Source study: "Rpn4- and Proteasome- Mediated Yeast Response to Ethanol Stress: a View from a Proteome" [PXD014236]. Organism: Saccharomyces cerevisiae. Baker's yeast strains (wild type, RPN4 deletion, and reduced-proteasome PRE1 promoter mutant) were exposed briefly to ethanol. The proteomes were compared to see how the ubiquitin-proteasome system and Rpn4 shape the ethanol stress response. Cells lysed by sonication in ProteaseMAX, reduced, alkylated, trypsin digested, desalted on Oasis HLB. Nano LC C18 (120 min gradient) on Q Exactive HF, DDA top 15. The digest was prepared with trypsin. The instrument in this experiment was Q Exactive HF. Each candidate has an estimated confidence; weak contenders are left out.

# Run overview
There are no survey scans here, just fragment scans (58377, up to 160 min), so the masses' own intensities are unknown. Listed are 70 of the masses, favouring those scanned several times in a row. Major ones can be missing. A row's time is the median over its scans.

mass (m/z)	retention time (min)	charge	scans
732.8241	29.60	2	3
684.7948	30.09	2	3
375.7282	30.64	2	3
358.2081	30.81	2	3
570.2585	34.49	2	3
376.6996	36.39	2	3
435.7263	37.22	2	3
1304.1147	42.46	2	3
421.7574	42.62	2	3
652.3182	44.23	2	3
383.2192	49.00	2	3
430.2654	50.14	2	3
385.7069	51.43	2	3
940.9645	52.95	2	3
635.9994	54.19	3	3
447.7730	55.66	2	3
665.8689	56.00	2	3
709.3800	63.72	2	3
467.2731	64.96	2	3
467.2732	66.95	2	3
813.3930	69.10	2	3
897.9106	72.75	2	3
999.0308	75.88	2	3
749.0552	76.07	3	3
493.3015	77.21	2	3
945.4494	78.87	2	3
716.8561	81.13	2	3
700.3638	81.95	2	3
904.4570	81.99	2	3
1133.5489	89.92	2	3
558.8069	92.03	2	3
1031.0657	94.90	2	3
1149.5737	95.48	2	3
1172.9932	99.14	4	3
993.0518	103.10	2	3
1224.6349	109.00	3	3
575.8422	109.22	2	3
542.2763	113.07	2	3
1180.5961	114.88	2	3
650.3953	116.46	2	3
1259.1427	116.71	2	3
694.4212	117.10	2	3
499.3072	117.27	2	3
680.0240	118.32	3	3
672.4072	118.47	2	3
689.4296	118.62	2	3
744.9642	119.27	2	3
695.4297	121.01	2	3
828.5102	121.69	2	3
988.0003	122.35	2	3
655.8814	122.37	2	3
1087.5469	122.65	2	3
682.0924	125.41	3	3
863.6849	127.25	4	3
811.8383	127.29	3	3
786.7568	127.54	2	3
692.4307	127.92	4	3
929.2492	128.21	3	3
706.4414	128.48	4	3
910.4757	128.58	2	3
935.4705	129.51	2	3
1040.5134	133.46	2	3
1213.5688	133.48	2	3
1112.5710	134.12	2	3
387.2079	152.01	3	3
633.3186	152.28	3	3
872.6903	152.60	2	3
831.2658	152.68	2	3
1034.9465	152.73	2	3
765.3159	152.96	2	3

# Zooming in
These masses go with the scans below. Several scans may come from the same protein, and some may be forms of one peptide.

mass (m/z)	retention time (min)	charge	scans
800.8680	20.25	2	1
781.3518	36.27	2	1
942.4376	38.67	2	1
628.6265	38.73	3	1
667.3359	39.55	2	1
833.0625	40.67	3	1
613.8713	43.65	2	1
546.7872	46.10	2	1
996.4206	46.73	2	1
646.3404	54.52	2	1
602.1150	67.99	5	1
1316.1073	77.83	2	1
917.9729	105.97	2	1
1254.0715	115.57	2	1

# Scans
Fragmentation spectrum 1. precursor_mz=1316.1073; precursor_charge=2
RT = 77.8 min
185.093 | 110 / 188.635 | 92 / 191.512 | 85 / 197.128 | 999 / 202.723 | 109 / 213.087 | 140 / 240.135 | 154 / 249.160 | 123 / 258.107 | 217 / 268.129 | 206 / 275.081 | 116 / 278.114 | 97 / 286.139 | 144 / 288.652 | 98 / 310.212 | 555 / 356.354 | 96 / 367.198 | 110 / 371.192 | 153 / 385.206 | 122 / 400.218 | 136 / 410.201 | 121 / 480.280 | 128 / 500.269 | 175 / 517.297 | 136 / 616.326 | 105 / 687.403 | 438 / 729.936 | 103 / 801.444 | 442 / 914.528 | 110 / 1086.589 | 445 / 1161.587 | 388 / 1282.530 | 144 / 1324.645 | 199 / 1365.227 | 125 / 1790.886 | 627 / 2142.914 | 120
Annotated peaks: 517.297: y4, 687.403: y6 +GI, 801.444: y7 +N, 914.528: y8 +I, 1161.587: y10 +SC[Carbamidomethyl], 1324.645: y11 +Y, 286.139: b3 +STP, 385.206: b4 +V, 500.269: y4-NH3, 268.129: b3-H2O, 367.198: b4-H2O, 480.280: b5-H2O, 310.212: int(PVL), 371.192: int(IQE)
Candidate: STPVLYNC[Carbamidomethyl]ENEYSC[Carbamidomethyl]INGIQELK 90%
Source protein: m7GpppX diphosphatase (DCS1, Q06151)

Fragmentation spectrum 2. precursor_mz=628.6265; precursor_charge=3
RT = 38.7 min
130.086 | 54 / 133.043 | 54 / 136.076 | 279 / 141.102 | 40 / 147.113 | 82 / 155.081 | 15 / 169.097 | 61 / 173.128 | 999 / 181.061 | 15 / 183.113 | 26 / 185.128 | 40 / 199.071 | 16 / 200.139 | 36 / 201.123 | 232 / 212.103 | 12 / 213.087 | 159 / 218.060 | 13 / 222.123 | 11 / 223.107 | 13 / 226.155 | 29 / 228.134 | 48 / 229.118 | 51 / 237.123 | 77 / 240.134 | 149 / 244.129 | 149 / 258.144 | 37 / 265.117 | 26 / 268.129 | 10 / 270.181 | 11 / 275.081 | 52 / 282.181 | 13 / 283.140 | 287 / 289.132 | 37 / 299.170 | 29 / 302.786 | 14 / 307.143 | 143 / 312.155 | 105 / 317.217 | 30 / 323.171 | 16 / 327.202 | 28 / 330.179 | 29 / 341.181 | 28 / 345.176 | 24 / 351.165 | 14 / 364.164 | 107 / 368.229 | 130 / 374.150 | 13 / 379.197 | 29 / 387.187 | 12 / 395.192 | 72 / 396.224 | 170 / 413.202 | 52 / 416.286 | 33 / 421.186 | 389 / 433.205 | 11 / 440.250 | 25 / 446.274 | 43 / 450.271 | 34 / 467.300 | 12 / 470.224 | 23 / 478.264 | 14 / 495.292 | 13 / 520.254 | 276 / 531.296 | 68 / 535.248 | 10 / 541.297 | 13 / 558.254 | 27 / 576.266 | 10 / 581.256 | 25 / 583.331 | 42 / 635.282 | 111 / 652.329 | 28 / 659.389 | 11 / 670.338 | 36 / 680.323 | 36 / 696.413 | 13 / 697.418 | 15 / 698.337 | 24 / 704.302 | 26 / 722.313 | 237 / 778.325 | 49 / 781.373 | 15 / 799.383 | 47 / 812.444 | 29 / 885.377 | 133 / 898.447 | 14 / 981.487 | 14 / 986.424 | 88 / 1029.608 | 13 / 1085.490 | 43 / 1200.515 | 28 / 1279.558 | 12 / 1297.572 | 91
Annotated peaks: 147.113: y1 +K, 307.143: y2 +C[Carbamidomethyl], 364.164: y3 +G, 421.186: y4 +G, 520.254: y5 +V, 635.282: y6 +D, 722.313: y7 +S, 885.377: y8 +Y, 986.424: y9 +T, 1085.490: y10 +V, 1200.515: y11 +D, 1297.572: y12 +P, 201.123: b2 +TV, 799.383: b7, 898.447: b8 +V, 130.086: y1-NH3, 289.132: y2-H2O, 704.302: y7-H2O, 1279.558: y12-H2O, 183.113: b2-H2O, 312.155: b3-H2O, 781.373: b7-H2O, 981.487: b9-H2O, 173.128: a2, 213.087: int(PD), 218.060: int(GC[Carbamidomethyl]), 226.155: int(KP), 229.118: int(VE), 237.123: int(TY-CO), 240.134: int(EK-H2O), 258.144: int(EK), 265.117: int(TY), 275.081: int(GGC[Carbamidomethyl]), 341.181: int(KPD), 374.150: int(VGGC[Carbamidomethyl]), 387.187: int(EEK), 413.202: int(PDVT), 440.250: int(KPDV), 470.224: int(EKPD), 576.266: int(PDVTY), 133.043: imm C(cam), 136.076: imm Y
Candidate: TVEEKPDVTYSDVGGC[Carbamidomethyl]K 99%
Source protein: 26S proteasome regulatory subunit 7 homolog (RPT1, P33299)

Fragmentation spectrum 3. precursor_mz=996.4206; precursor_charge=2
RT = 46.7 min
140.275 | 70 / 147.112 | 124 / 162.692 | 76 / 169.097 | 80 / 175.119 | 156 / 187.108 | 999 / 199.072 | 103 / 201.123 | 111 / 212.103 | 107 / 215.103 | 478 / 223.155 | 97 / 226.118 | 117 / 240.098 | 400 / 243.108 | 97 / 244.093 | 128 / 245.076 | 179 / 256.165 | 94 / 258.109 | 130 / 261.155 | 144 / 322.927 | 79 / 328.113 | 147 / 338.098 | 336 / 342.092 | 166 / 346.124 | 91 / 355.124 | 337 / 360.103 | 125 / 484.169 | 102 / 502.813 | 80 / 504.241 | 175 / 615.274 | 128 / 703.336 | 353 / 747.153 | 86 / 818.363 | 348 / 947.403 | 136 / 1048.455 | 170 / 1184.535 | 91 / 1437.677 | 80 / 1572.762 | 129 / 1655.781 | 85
Annotated peaks: 147.112: y1 +K, 261.155: y2 +N, 504.241: y4 +NE, 703.336: y6 +AQ, 818.363: y7 +D, 947.403: y8 +E, 1048.455: y9 +T, 215.103: b2 +DV, 615.274: y5-NH3, 187.108: a2, 240.098: int(EQ-H2O), 243.108: int(QN), 244.093: int(QD), 245.076: int(DE), 258.109: int(EQ), 328.113: int(TED-H2O), 342.092: int(DED-H2O), 346.124: int(TED), 360.103: int(DED)
Candidate: DVEQDEDLTEDAQNENK 99%
Source protein: Midasin (MDN1, Q12019)

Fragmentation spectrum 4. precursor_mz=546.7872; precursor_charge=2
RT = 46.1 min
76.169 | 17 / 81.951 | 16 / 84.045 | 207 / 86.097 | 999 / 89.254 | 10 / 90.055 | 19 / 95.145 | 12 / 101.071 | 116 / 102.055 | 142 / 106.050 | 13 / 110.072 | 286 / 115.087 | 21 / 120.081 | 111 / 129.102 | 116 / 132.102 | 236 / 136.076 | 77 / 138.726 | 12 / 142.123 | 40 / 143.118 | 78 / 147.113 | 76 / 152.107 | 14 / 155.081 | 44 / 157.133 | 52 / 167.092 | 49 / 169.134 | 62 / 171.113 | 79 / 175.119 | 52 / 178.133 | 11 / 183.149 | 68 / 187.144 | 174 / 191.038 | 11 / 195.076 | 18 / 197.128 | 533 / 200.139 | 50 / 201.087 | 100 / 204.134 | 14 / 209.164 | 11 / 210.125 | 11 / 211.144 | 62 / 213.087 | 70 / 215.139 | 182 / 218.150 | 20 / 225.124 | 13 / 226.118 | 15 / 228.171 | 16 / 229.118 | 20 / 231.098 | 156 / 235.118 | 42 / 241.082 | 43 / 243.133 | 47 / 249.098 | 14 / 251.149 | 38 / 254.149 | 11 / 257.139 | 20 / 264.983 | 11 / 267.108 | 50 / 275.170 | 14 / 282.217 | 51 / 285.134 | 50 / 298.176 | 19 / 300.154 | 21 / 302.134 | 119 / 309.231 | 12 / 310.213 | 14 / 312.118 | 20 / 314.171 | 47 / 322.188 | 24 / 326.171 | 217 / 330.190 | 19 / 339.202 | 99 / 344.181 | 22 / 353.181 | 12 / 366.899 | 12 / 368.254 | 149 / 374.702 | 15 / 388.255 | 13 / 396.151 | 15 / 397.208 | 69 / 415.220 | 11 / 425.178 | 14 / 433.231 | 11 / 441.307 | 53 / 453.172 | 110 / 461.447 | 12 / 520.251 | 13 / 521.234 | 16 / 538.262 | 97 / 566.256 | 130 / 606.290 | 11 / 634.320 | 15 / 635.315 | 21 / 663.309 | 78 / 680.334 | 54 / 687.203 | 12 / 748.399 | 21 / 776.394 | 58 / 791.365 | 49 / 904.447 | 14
Annotated peaks: 90.055: y1 +A, 171.113: b2 +LG, 300.154: b3 +E, 566.256: b5 +EH, 663.309: b6 +P, 776.394: b7 +L, 904.447: b8 +Q, 143.118: a2, 538.262: a5, 635.315: a6, 748.399: a7, 339.202: int(PLQ), 396.151: int(EEH), 453.172: int(GEEH), 84.045: imm E-H2O, 86.097: imm L/I, 101.071: imm Q, 102.055: imm E, 110.072: imm H
Candidate: LGEEHPLQVA 65%
Source protein: 26S proteasome regulatory subunit 7 homolog (RPT1, P33299), if the peptide is right

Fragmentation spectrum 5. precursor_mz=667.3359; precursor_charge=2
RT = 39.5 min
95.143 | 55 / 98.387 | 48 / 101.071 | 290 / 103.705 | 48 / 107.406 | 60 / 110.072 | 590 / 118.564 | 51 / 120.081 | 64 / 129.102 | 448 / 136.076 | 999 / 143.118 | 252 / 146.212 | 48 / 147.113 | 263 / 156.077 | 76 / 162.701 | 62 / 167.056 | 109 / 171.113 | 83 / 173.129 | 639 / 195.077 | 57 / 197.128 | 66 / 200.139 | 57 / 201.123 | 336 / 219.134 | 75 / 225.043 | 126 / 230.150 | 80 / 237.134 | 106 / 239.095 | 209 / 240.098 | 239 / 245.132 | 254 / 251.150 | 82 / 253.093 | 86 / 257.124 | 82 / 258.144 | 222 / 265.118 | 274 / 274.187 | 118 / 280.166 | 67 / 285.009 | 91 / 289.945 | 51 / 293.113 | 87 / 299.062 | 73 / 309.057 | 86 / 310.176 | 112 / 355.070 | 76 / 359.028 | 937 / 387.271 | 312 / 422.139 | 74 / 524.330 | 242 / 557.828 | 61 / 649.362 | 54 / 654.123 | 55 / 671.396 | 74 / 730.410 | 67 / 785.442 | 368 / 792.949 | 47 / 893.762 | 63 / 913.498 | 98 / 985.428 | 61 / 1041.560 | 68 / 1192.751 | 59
Annotated peaks: 274.187: y2 +VR, 387.271: y3 +L, 524.330: y4 +H, 671.396: y5 +F, 785.442: y6 +N, 913.498: y7 +Q, 1041.560: y8 +Q, 293.113: b2 +YE, 265.118: a2, 101.071: imm Q, 110.072: imm H, 120.081: imm F, 136.076: imm Y
Candidate: YEQQNFHLVR 99%
Source protein: m7GpppX diphosphatase (DCS1, Q06151)

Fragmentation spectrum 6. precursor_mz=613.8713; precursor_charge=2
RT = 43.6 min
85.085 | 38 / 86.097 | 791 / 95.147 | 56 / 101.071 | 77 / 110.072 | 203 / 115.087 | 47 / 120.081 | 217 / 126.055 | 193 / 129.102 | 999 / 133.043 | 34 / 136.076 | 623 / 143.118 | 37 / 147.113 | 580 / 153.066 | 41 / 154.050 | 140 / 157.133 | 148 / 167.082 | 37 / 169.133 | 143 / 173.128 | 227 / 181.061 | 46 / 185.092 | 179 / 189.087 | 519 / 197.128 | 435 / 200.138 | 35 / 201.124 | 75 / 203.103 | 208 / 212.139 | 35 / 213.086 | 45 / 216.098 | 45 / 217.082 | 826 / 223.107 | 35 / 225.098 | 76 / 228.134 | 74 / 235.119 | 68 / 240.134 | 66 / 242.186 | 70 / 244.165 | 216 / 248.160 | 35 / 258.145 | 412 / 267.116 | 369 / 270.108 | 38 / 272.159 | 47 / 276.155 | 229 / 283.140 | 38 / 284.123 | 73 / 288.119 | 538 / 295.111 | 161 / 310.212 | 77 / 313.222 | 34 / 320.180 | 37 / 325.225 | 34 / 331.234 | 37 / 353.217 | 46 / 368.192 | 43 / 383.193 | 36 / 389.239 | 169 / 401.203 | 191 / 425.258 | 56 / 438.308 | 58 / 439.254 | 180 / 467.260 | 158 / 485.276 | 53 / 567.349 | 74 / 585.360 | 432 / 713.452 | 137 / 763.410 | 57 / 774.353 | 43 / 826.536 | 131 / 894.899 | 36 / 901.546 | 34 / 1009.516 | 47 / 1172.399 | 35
Annotated peaks: 147.113: y1 +K, 276.155: y2 +E, 389.239: y3 +I, 585.360: y5 +PV, 713.452: y6 +K, 826.536: y7 +L, 217.082: b2 +SE, 288.119: b3 +A, 401.203: b4 +I, 129.102: y1-H2O, 258.145: y2-H2O, 567.349: y5-H2O, 270.108: b3-H2O, 383.193: b4-H2O, 189.087: a2, 169.133: int(PV-CO), 197.128: int(PV), 242.186: int(LK), 310.212: int(PVI), 325.225: int(KPV), 438.308: int(LKPV), 439.254: int(PVIE), 86.097: imm L/I
Candidate: SEAILKPVIEK 99%
Source protein: Midasin (MDN1, Q12019)

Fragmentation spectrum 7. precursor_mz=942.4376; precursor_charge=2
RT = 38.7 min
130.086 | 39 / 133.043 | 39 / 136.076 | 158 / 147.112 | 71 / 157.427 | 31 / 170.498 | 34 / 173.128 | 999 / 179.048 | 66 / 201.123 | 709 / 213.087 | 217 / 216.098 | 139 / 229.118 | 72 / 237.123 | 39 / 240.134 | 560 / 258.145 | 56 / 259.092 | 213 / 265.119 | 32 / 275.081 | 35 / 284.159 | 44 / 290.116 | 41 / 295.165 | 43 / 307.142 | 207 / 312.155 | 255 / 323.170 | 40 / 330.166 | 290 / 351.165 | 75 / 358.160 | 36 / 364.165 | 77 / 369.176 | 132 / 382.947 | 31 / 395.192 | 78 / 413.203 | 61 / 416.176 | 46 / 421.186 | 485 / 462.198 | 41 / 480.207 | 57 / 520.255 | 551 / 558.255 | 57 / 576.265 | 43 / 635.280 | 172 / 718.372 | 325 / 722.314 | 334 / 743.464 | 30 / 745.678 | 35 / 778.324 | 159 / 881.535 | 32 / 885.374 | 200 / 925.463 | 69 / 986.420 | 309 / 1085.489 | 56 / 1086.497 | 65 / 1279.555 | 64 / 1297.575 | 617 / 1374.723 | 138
Same neutral mass as scan 2, at another charge and at about the same time. The peaks in common include that scan's y4, y5, y6, y7, y8, y9, y10 and y12.
Annotated peaks: 147.112: y1 +K, 307.142: y2 +C[Carbamidomethyl], 364.165: y3 +G, 421.186: y4 +G, 520.255: y5 +V, 635.280: y6 +D, 722.314: y7 +S, 885.374: y8 +Y, 986.420: y9 +T, 1085.489: y10 +V, 1297.575: y12 +PD, 201.123: b2 +TV, 330.166: b3 +E, 130.086: y1-NH3, 290.116: y2-NH3, 1279.555: y12-H2O, 312.155: b3-H2O, 173.128: a2, 213.087: int(PD), 229.118: int(VE), 237.123: int(TY-CO), 240.134: int(EK-H2O), 258.145: int(EK), 259.092: int(EE), 265.119: int(TY), 275.081: int(GGC[Carbamidomethyl]), 358.160: int(VEE), 413.203: int(PDVT), 576.265: int(PDVTY), 133.043: imm C(cam), 136.076: imm Y, 1086.497: y10 iso1
Candidate: TVEEKPDVTYSDVGGC[Carbamidomethyl]K 99%
Source protein: 26S proteasome regulatory subunit 7 homolog (RPT1, P33299)

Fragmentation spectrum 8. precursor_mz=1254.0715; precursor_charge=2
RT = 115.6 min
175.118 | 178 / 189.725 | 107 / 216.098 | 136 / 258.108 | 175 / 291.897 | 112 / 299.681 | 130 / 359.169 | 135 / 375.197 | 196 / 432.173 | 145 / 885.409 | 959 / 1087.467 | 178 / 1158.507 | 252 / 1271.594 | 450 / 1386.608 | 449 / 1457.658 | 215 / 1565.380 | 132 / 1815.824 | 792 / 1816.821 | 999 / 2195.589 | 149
Annotated peaks: 175.118: y1 +R, 375.197: y3 +AE, 885.409: y7, 1087.467: y9 +SD, 1158.507: y10 +A, 1271.594: y11 +L, 1386.608: y12 +D, 1457.658: y13 +A, 1815.824: y16 +PNF, 216.098: int(SQ), 258.108: int(QE), 359.169: int(FPN), 432.173: int(SSQE), 1816.821: y16 iso1
Candidate: ISSQEFPNFADLASDFYAEAER 90%
Source protein: Midasin (MDN1, Q12019)

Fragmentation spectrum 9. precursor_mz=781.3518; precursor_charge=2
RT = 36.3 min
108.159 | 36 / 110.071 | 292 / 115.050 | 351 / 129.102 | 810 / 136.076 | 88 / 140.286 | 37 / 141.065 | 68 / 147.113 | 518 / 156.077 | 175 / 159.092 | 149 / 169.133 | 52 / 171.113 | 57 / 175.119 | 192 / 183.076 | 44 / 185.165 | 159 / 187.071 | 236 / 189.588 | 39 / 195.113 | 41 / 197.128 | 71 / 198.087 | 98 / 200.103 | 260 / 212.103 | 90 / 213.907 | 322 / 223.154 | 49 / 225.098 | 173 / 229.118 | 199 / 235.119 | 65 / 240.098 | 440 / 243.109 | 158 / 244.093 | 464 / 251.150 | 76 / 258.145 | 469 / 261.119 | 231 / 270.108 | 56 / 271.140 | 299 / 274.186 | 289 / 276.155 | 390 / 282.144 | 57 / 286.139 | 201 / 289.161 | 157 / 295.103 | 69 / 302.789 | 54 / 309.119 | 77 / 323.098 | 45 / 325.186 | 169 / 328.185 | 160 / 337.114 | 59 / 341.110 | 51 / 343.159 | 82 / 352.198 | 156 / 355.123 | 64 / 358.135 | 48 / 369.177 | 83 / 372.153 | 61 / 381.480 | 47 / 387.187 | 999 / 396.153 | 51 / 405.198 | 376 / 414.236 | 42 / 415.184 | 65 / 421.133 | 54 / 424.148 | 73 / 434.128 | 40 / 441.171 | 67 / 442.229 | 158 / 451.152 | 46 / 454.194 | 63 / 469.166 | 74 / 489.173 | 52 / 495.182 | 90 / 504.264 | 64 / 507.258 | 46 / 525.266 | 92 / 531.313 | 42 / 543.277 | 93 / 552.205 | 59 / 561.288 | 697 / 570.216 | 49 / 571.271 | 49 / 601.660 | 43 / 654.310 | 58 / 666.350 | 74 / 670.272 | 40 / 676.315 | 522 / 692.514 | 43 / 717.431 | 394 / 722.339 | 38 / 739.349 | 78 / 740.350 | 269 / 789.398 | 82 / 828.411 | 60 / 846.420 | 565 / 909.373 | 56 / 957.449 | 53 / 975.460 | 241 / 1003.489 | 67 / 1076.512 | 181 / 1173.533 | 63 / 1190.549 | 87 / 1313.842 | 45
Annotated peaks: 147.113: y1 +K, 276.155: y2 +E, 405.198: y3 +E, 504.264: y4 +V, 561.288: y5 +G, 676.315: y6 +D, 789.398: y7 +L, 846.420: y8 +G, 975.460: y9 +E, 1076.512: y10 +T, 1190.549: y11 +N, 115.050: b2 +GG, 244.093: b3 +E, 372.153: b4 +Q, 129.102: y1-H2O, 258.145: y2-H2O, 387.187: y3-H2O, 543.277: y5-H2O, 828.411: y8-H2O, 957.449: y9-H2O, 1173.533: y11-NH3, 355.123: b4-NH3, 469.166: b5-NH3, 570.216: b6-NH3, 171.113: int(GL), 187.071: int(GE), 229.118: int(LD), 243.109: int(QN), 286.139: int(GLD), 343.159: int(GLDG), 415.184: int(EGLD)
Candidate: GGEQNTEGLDGVEEK 99%
Source protein: Midasin (MDN1, Q12019)

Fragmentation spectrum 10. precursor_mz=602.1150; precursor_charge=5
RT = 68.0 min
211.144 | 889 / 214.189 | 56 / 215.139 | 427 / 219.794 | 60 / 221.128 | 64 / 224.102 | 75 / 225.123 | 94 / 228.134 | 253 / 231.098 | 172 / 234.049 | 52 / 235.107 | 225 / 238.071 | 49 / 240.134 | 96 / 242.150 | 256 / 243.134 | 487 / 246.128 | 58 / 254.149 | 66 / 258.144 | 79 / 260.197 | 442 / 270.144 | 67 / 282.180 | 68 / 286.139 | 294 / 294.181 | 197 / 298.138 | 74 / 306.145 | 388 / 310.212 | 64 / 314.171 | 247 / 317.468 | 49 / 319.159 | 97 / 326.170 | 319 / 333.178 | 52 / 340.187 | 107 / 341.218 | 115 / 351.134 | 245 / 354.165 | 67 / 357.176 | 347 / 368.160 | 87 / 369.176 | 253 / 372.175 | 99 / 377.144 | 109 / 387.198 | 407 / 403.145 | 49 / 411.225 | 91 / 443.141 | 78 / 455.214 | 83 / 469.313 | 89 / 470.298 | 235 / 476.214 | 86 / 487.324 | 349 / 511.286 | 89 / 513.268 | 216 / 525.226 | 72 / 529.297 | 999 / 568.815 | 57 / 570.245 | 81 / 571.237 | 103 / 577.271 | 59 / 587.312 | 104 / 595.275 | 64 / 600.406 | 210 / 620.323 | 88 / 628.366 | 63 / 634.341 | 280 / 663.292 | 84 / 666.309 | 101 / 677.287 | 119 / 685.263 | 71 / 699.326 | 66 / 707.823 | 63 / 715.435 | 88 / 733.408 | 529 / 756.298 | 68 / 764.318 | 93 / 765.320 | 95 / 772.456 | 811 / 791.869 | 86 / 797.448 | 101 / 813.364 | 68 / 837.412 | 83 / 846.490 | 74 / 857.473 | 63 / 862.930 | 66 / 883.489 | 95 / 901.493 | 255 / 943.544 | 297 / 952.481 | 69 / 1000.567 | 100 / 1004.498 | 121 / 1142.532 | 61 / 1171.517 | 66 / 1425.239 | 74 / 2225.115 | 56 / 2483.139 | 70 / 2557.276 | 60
Annotated peaks: 260.197: y2 +LK, 487.324: y4 +QV, 600.406: y5 +I, 715.435: y6 +D, 772.456: y7 +G, 901.493: y8 +E, 282.180: b3 +APL, 411.225: b4 +E, 756.298: b7 +DDD, 791.869: b14(2+), 469.313: y4-H2O, 470.298: y4-NH3, 883.489: y8-H2O
Candidate: APLEDDDKKPDDDKIVPLTEGDIQVLK 90%
Source protein: 26S proteasome regulatory subunit 7 homolog (RPT1, P33299)

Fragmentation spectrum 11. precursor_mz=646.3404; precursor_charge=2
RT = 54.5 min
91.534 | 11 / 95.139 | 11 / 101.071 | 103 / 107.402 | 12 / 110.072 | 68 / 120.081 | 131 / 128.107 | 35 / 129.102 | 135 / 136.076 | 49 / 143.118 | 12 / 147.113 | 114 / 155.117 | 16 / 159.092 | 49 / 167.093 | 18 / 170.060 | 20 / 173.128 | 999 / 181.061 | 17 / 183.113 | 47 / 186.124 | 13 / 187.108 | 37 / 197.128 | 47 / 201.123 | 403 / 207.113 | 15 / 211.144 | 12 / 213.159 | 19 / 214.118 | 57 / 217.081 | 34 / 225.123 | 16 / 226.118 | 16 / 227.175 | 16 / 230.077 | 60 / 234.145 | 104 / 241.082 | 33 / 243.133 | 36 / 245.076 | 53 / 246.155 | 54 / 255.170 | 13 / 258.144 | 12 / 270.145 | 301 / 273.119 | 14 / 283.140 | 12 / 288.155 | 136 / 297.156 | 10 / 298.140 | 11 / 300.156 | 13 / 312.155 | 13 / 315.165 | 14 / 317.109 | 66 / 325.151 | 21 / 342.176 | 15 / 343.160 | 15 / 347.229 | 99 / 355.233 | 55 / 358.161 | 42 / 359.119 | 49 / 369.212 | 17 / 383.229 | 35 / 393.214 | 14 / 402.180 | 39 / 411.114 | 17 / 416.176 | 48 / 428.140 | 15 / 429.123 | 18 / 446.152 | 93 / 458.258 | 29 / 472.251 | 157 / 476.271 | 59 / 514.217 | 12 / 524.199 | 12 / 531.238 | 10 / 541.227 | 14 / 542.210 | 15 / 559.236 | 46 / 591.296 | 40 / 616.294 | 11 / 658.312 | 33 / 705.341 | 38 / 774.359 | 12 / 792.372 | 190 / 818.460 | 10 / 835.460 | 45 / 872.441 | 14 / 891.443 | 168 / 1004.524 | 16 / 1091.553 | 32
Annotated peaks: 147.113: y1 +K, 234.145: y2 +S, 347.229: y3 +L, 476.271: y4 +E, 591.296: y5 +D, 705.341: y6 +N, 792.372: y7 +S, 891.443: y8 +V, 1004.524: y9 +I, 1091.553: y10 +S, 201.123: b2 +SL, 288.155: b3 +S, 129.102: y1-H2O, 458.258: y4-H2O, 774.359: y7-H2O, 183.113: b2-H2O, 270.145: b3-H2O, 383.229: b4-H2O, 173.128: a2, 187.108: int(VS), 213.159: int(IV), 217.081: int(DE-CO), 225.123: int(EL-H2O), 230.077: int(ND), 243.133: int(EL), 245.076: int(DE), 317.109: int(SND), 358.161: int(DEL), 359.119: int(NDE), 416.176: int(VSND), 446.152: int(SNDE)
Candidate: SLSIVSNDELSK 99%
Source protein: Cell wall protein ECM33 (ECM33, P38248)

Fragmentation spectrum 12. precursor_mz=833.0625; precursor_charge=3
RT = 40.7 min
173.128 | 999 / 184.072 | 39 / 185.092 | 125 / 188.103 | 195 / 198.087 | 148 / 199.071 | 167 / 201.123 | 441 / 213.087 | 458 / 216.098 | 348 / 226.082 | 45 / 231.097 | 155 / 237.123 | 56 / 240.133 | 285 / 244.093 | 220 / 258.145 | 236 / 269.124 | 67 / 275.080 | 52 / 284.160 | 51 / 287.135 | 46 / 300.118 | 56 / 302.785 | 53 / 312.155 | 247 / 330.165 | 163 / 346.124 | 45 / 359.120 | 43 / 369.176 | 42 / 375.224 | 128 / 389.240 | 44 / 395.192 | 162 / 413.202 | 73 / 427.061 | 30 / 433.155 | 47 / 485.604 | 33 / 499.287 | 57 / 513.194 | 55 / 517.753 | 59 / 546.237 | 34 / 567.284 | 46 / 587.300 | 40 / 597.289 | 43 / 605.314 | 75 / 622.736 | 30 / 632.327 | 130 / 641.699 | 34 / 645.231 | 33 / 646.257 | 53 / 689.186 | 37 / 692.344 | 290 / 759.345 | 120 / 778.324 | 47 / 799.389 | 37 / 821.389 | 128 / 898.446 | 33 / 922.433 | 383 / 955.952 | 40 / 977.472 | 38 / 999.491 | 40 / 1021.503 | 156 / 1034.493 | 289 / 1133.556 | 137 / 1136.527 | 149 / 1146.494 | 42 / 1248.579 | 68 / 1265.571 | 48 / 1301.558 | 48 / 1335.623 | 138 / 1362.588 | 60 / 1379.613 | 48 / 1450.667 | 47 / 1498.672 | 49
Against scan 7, this peptide measures about 613.31 Da heavier. Recurring here: scan 7's b2 and b3. Moved by the same mass: that scan's y3 to 977.472 (y8 here), y4 to 1034.493 (y9 here), y5 to 1133.556 (y10 here), y6 to 1248.579 (y11 here), y7 to 1335.623 (y12 here).
Annotated peaks: 389.240: y3 +IEK, 632.327: y5 +DQ, 977.472: y8 +GC[Carbamidomethyl]K, 1034.493: y9 +G, 517.753: y9(2+), 1133.556: y10 +V, 567.284: y10(2+), 1248.579: y11 +D, 1335.623: y12 +S, 1498.672: y13 +Y, 955.952: y17(2+), 201.123: b2 +TV, 330.165: b3 +E, 587.300: b5 +EK, 799.389: b7 +PD, 898.446: b8 +V, 999.491: b9 +T, 258.145: y2-H2O, 499.287: y4-H2O, 312.155: b3-H2O, 173.128: a2, 275.080: int(GGC[Carbamidomethyl]), 413.202: int(PDVT)
Candidate: TVEEKPDVTYSDVGGC[Carbamidomethyl]KDQIEK 99%
Source protein: 26S proteasome regulatory subunit 7 homolog (RPT1, P33299)

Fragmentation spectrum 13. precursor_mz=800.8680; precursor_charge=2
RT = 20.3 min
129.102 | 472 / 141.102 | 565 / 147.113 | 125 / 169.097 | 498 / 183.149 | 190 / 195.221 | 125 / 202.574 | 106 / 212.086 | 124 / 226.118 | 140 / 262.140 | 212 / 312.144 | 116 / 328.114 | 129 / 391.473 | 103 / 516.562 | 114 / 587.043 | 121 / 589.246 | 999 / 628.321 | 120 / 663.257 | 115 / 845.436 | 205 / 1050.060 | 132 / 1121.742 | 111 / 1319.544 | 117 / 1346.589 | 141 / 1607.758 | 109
Annotated peaks: 147.113: y1 +K, 262.140: y2 +D, 589.246: y5 +PDD, 845.436: y7 +KK, 169.097: b2 +AP, 129.102: y1-H2O, 141.102: a2, 328.114: int(PDD)
Candidate: APLEDDDKKPDDDK 90%
Source protein: 26S proteasome regulatory subunit 7 homolog (RPT1, P33299)

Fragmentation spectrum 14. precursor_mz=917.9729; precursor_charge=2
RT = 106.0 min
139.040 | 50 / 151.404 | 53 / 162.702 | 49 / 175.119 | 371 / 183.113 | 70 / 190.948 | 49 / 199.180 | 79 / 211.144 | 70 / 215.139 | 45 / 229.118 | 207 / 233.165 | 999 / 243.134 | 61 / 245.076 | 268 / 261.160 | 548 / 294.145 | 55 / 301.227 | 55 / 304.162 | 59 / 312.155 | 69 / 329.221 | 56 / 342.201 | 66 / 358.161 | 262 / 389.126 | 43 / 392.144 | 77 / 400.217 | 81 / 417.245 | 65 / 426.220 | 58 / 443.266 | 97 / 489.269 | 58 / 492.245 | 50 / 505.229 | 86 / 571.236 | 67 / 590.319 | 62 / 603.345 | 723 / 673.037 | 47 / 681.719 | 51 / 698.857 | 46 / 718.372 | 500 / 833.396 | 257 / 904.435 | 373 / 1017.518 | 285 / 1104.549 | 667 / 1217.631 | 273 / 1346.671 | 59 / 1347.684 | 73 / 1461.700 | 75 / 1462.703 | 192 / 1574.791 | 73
Annotated peaks: 175.119: y1 +R, 304.162: y2 +E, 417.245: y3 +L, 603.345: y5 +SV, 718.372: y6 +D, 833.396: y7 +D, 904.435: y8 +A, 1017.518: y9 +L, 1104.549: y10 +S, 1217.631: y11 +I, 1346.671: y12 +E, 1461.700: y13 +D, 1574.791: y14 +L, 261.160: b2 +FL, 489.269: b4 +LD, 400.217: y3-NH3, 233.165: a2, 215.139: int(EI-CO), 229.118: int(LD), 243.134: int(EI), 245.076: int(DE), 342.201: int(LLD), 358.161: int(LDE), 1347.684: y12 iso1
Candidate: FLLDEISLADDSVLER 99%
Source protein: Midasin (MDN1, Q12019)

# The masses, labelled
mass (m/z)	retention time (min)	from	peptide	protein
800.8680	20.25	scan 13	APLEDDDKKPDDDK	RPT1
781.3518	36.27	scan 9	GGEQNTEGLDGVEEK	MDN1
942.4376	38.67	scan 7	TVEEKPDVTYSDVGGC[Carbamidomethyl]K	RPT1
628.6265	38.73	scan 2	TVEEKPDVTYSDVGGC[Carbamidomethyl]K	RPT1
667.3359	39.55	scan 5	YEQQNFHLVR	DCS1
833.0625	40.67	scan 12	TVEEKPDVTYSDVGGC[Carbamidomethyl]KDQIEK	RPT1
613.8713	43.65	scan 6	SEAILKPVIEK	MDN1
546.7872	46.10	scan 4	LGEEHPLQVA (uncertain)	RPT1, if the peptide is right
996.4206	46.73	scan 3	DVEQDEDLTEDAQNENK	MDN1
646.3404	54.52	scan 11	SLSIVSNDELSK	ECM33
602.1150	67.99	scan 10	APLEDDDKKPDDDKIVPLTEGDIQVLK	RPT1
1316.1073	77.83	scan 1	STPVLYNC[Carbamidomethyl]ENEYSC[Carbamidomethyl]INGIQELK	DCS1
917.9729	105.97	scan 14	FLLDEISLADDSVLER	MDN1
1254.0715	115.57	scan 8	ISSQEFPNFADLASDFYAEAER	MDN1

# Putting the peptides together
- Scans 1 and 5: 2 peptides of m7GpppX diphosphatase (DCS1, Q06151). These scans cover residues 65-86 and 127-136 of its 350 residues.
- Scans 2, 7, 10, 12 and 13: 4 peptides of 26S proteasome regulatory subunit 7 homolog (RPT1, P33299). These scans cover residues 12-38 and 199-220 of its 467 residues. Scan 4 may belong here too.
- Scans 3, 6, 8, 9 and 14: 5 peptides of Midasin (MDN1, Q12019). These scans cover residues 1000-1010, 1489-1504, 3615-3636, 4076-4092 and 4371-4385 of its 4910 residues.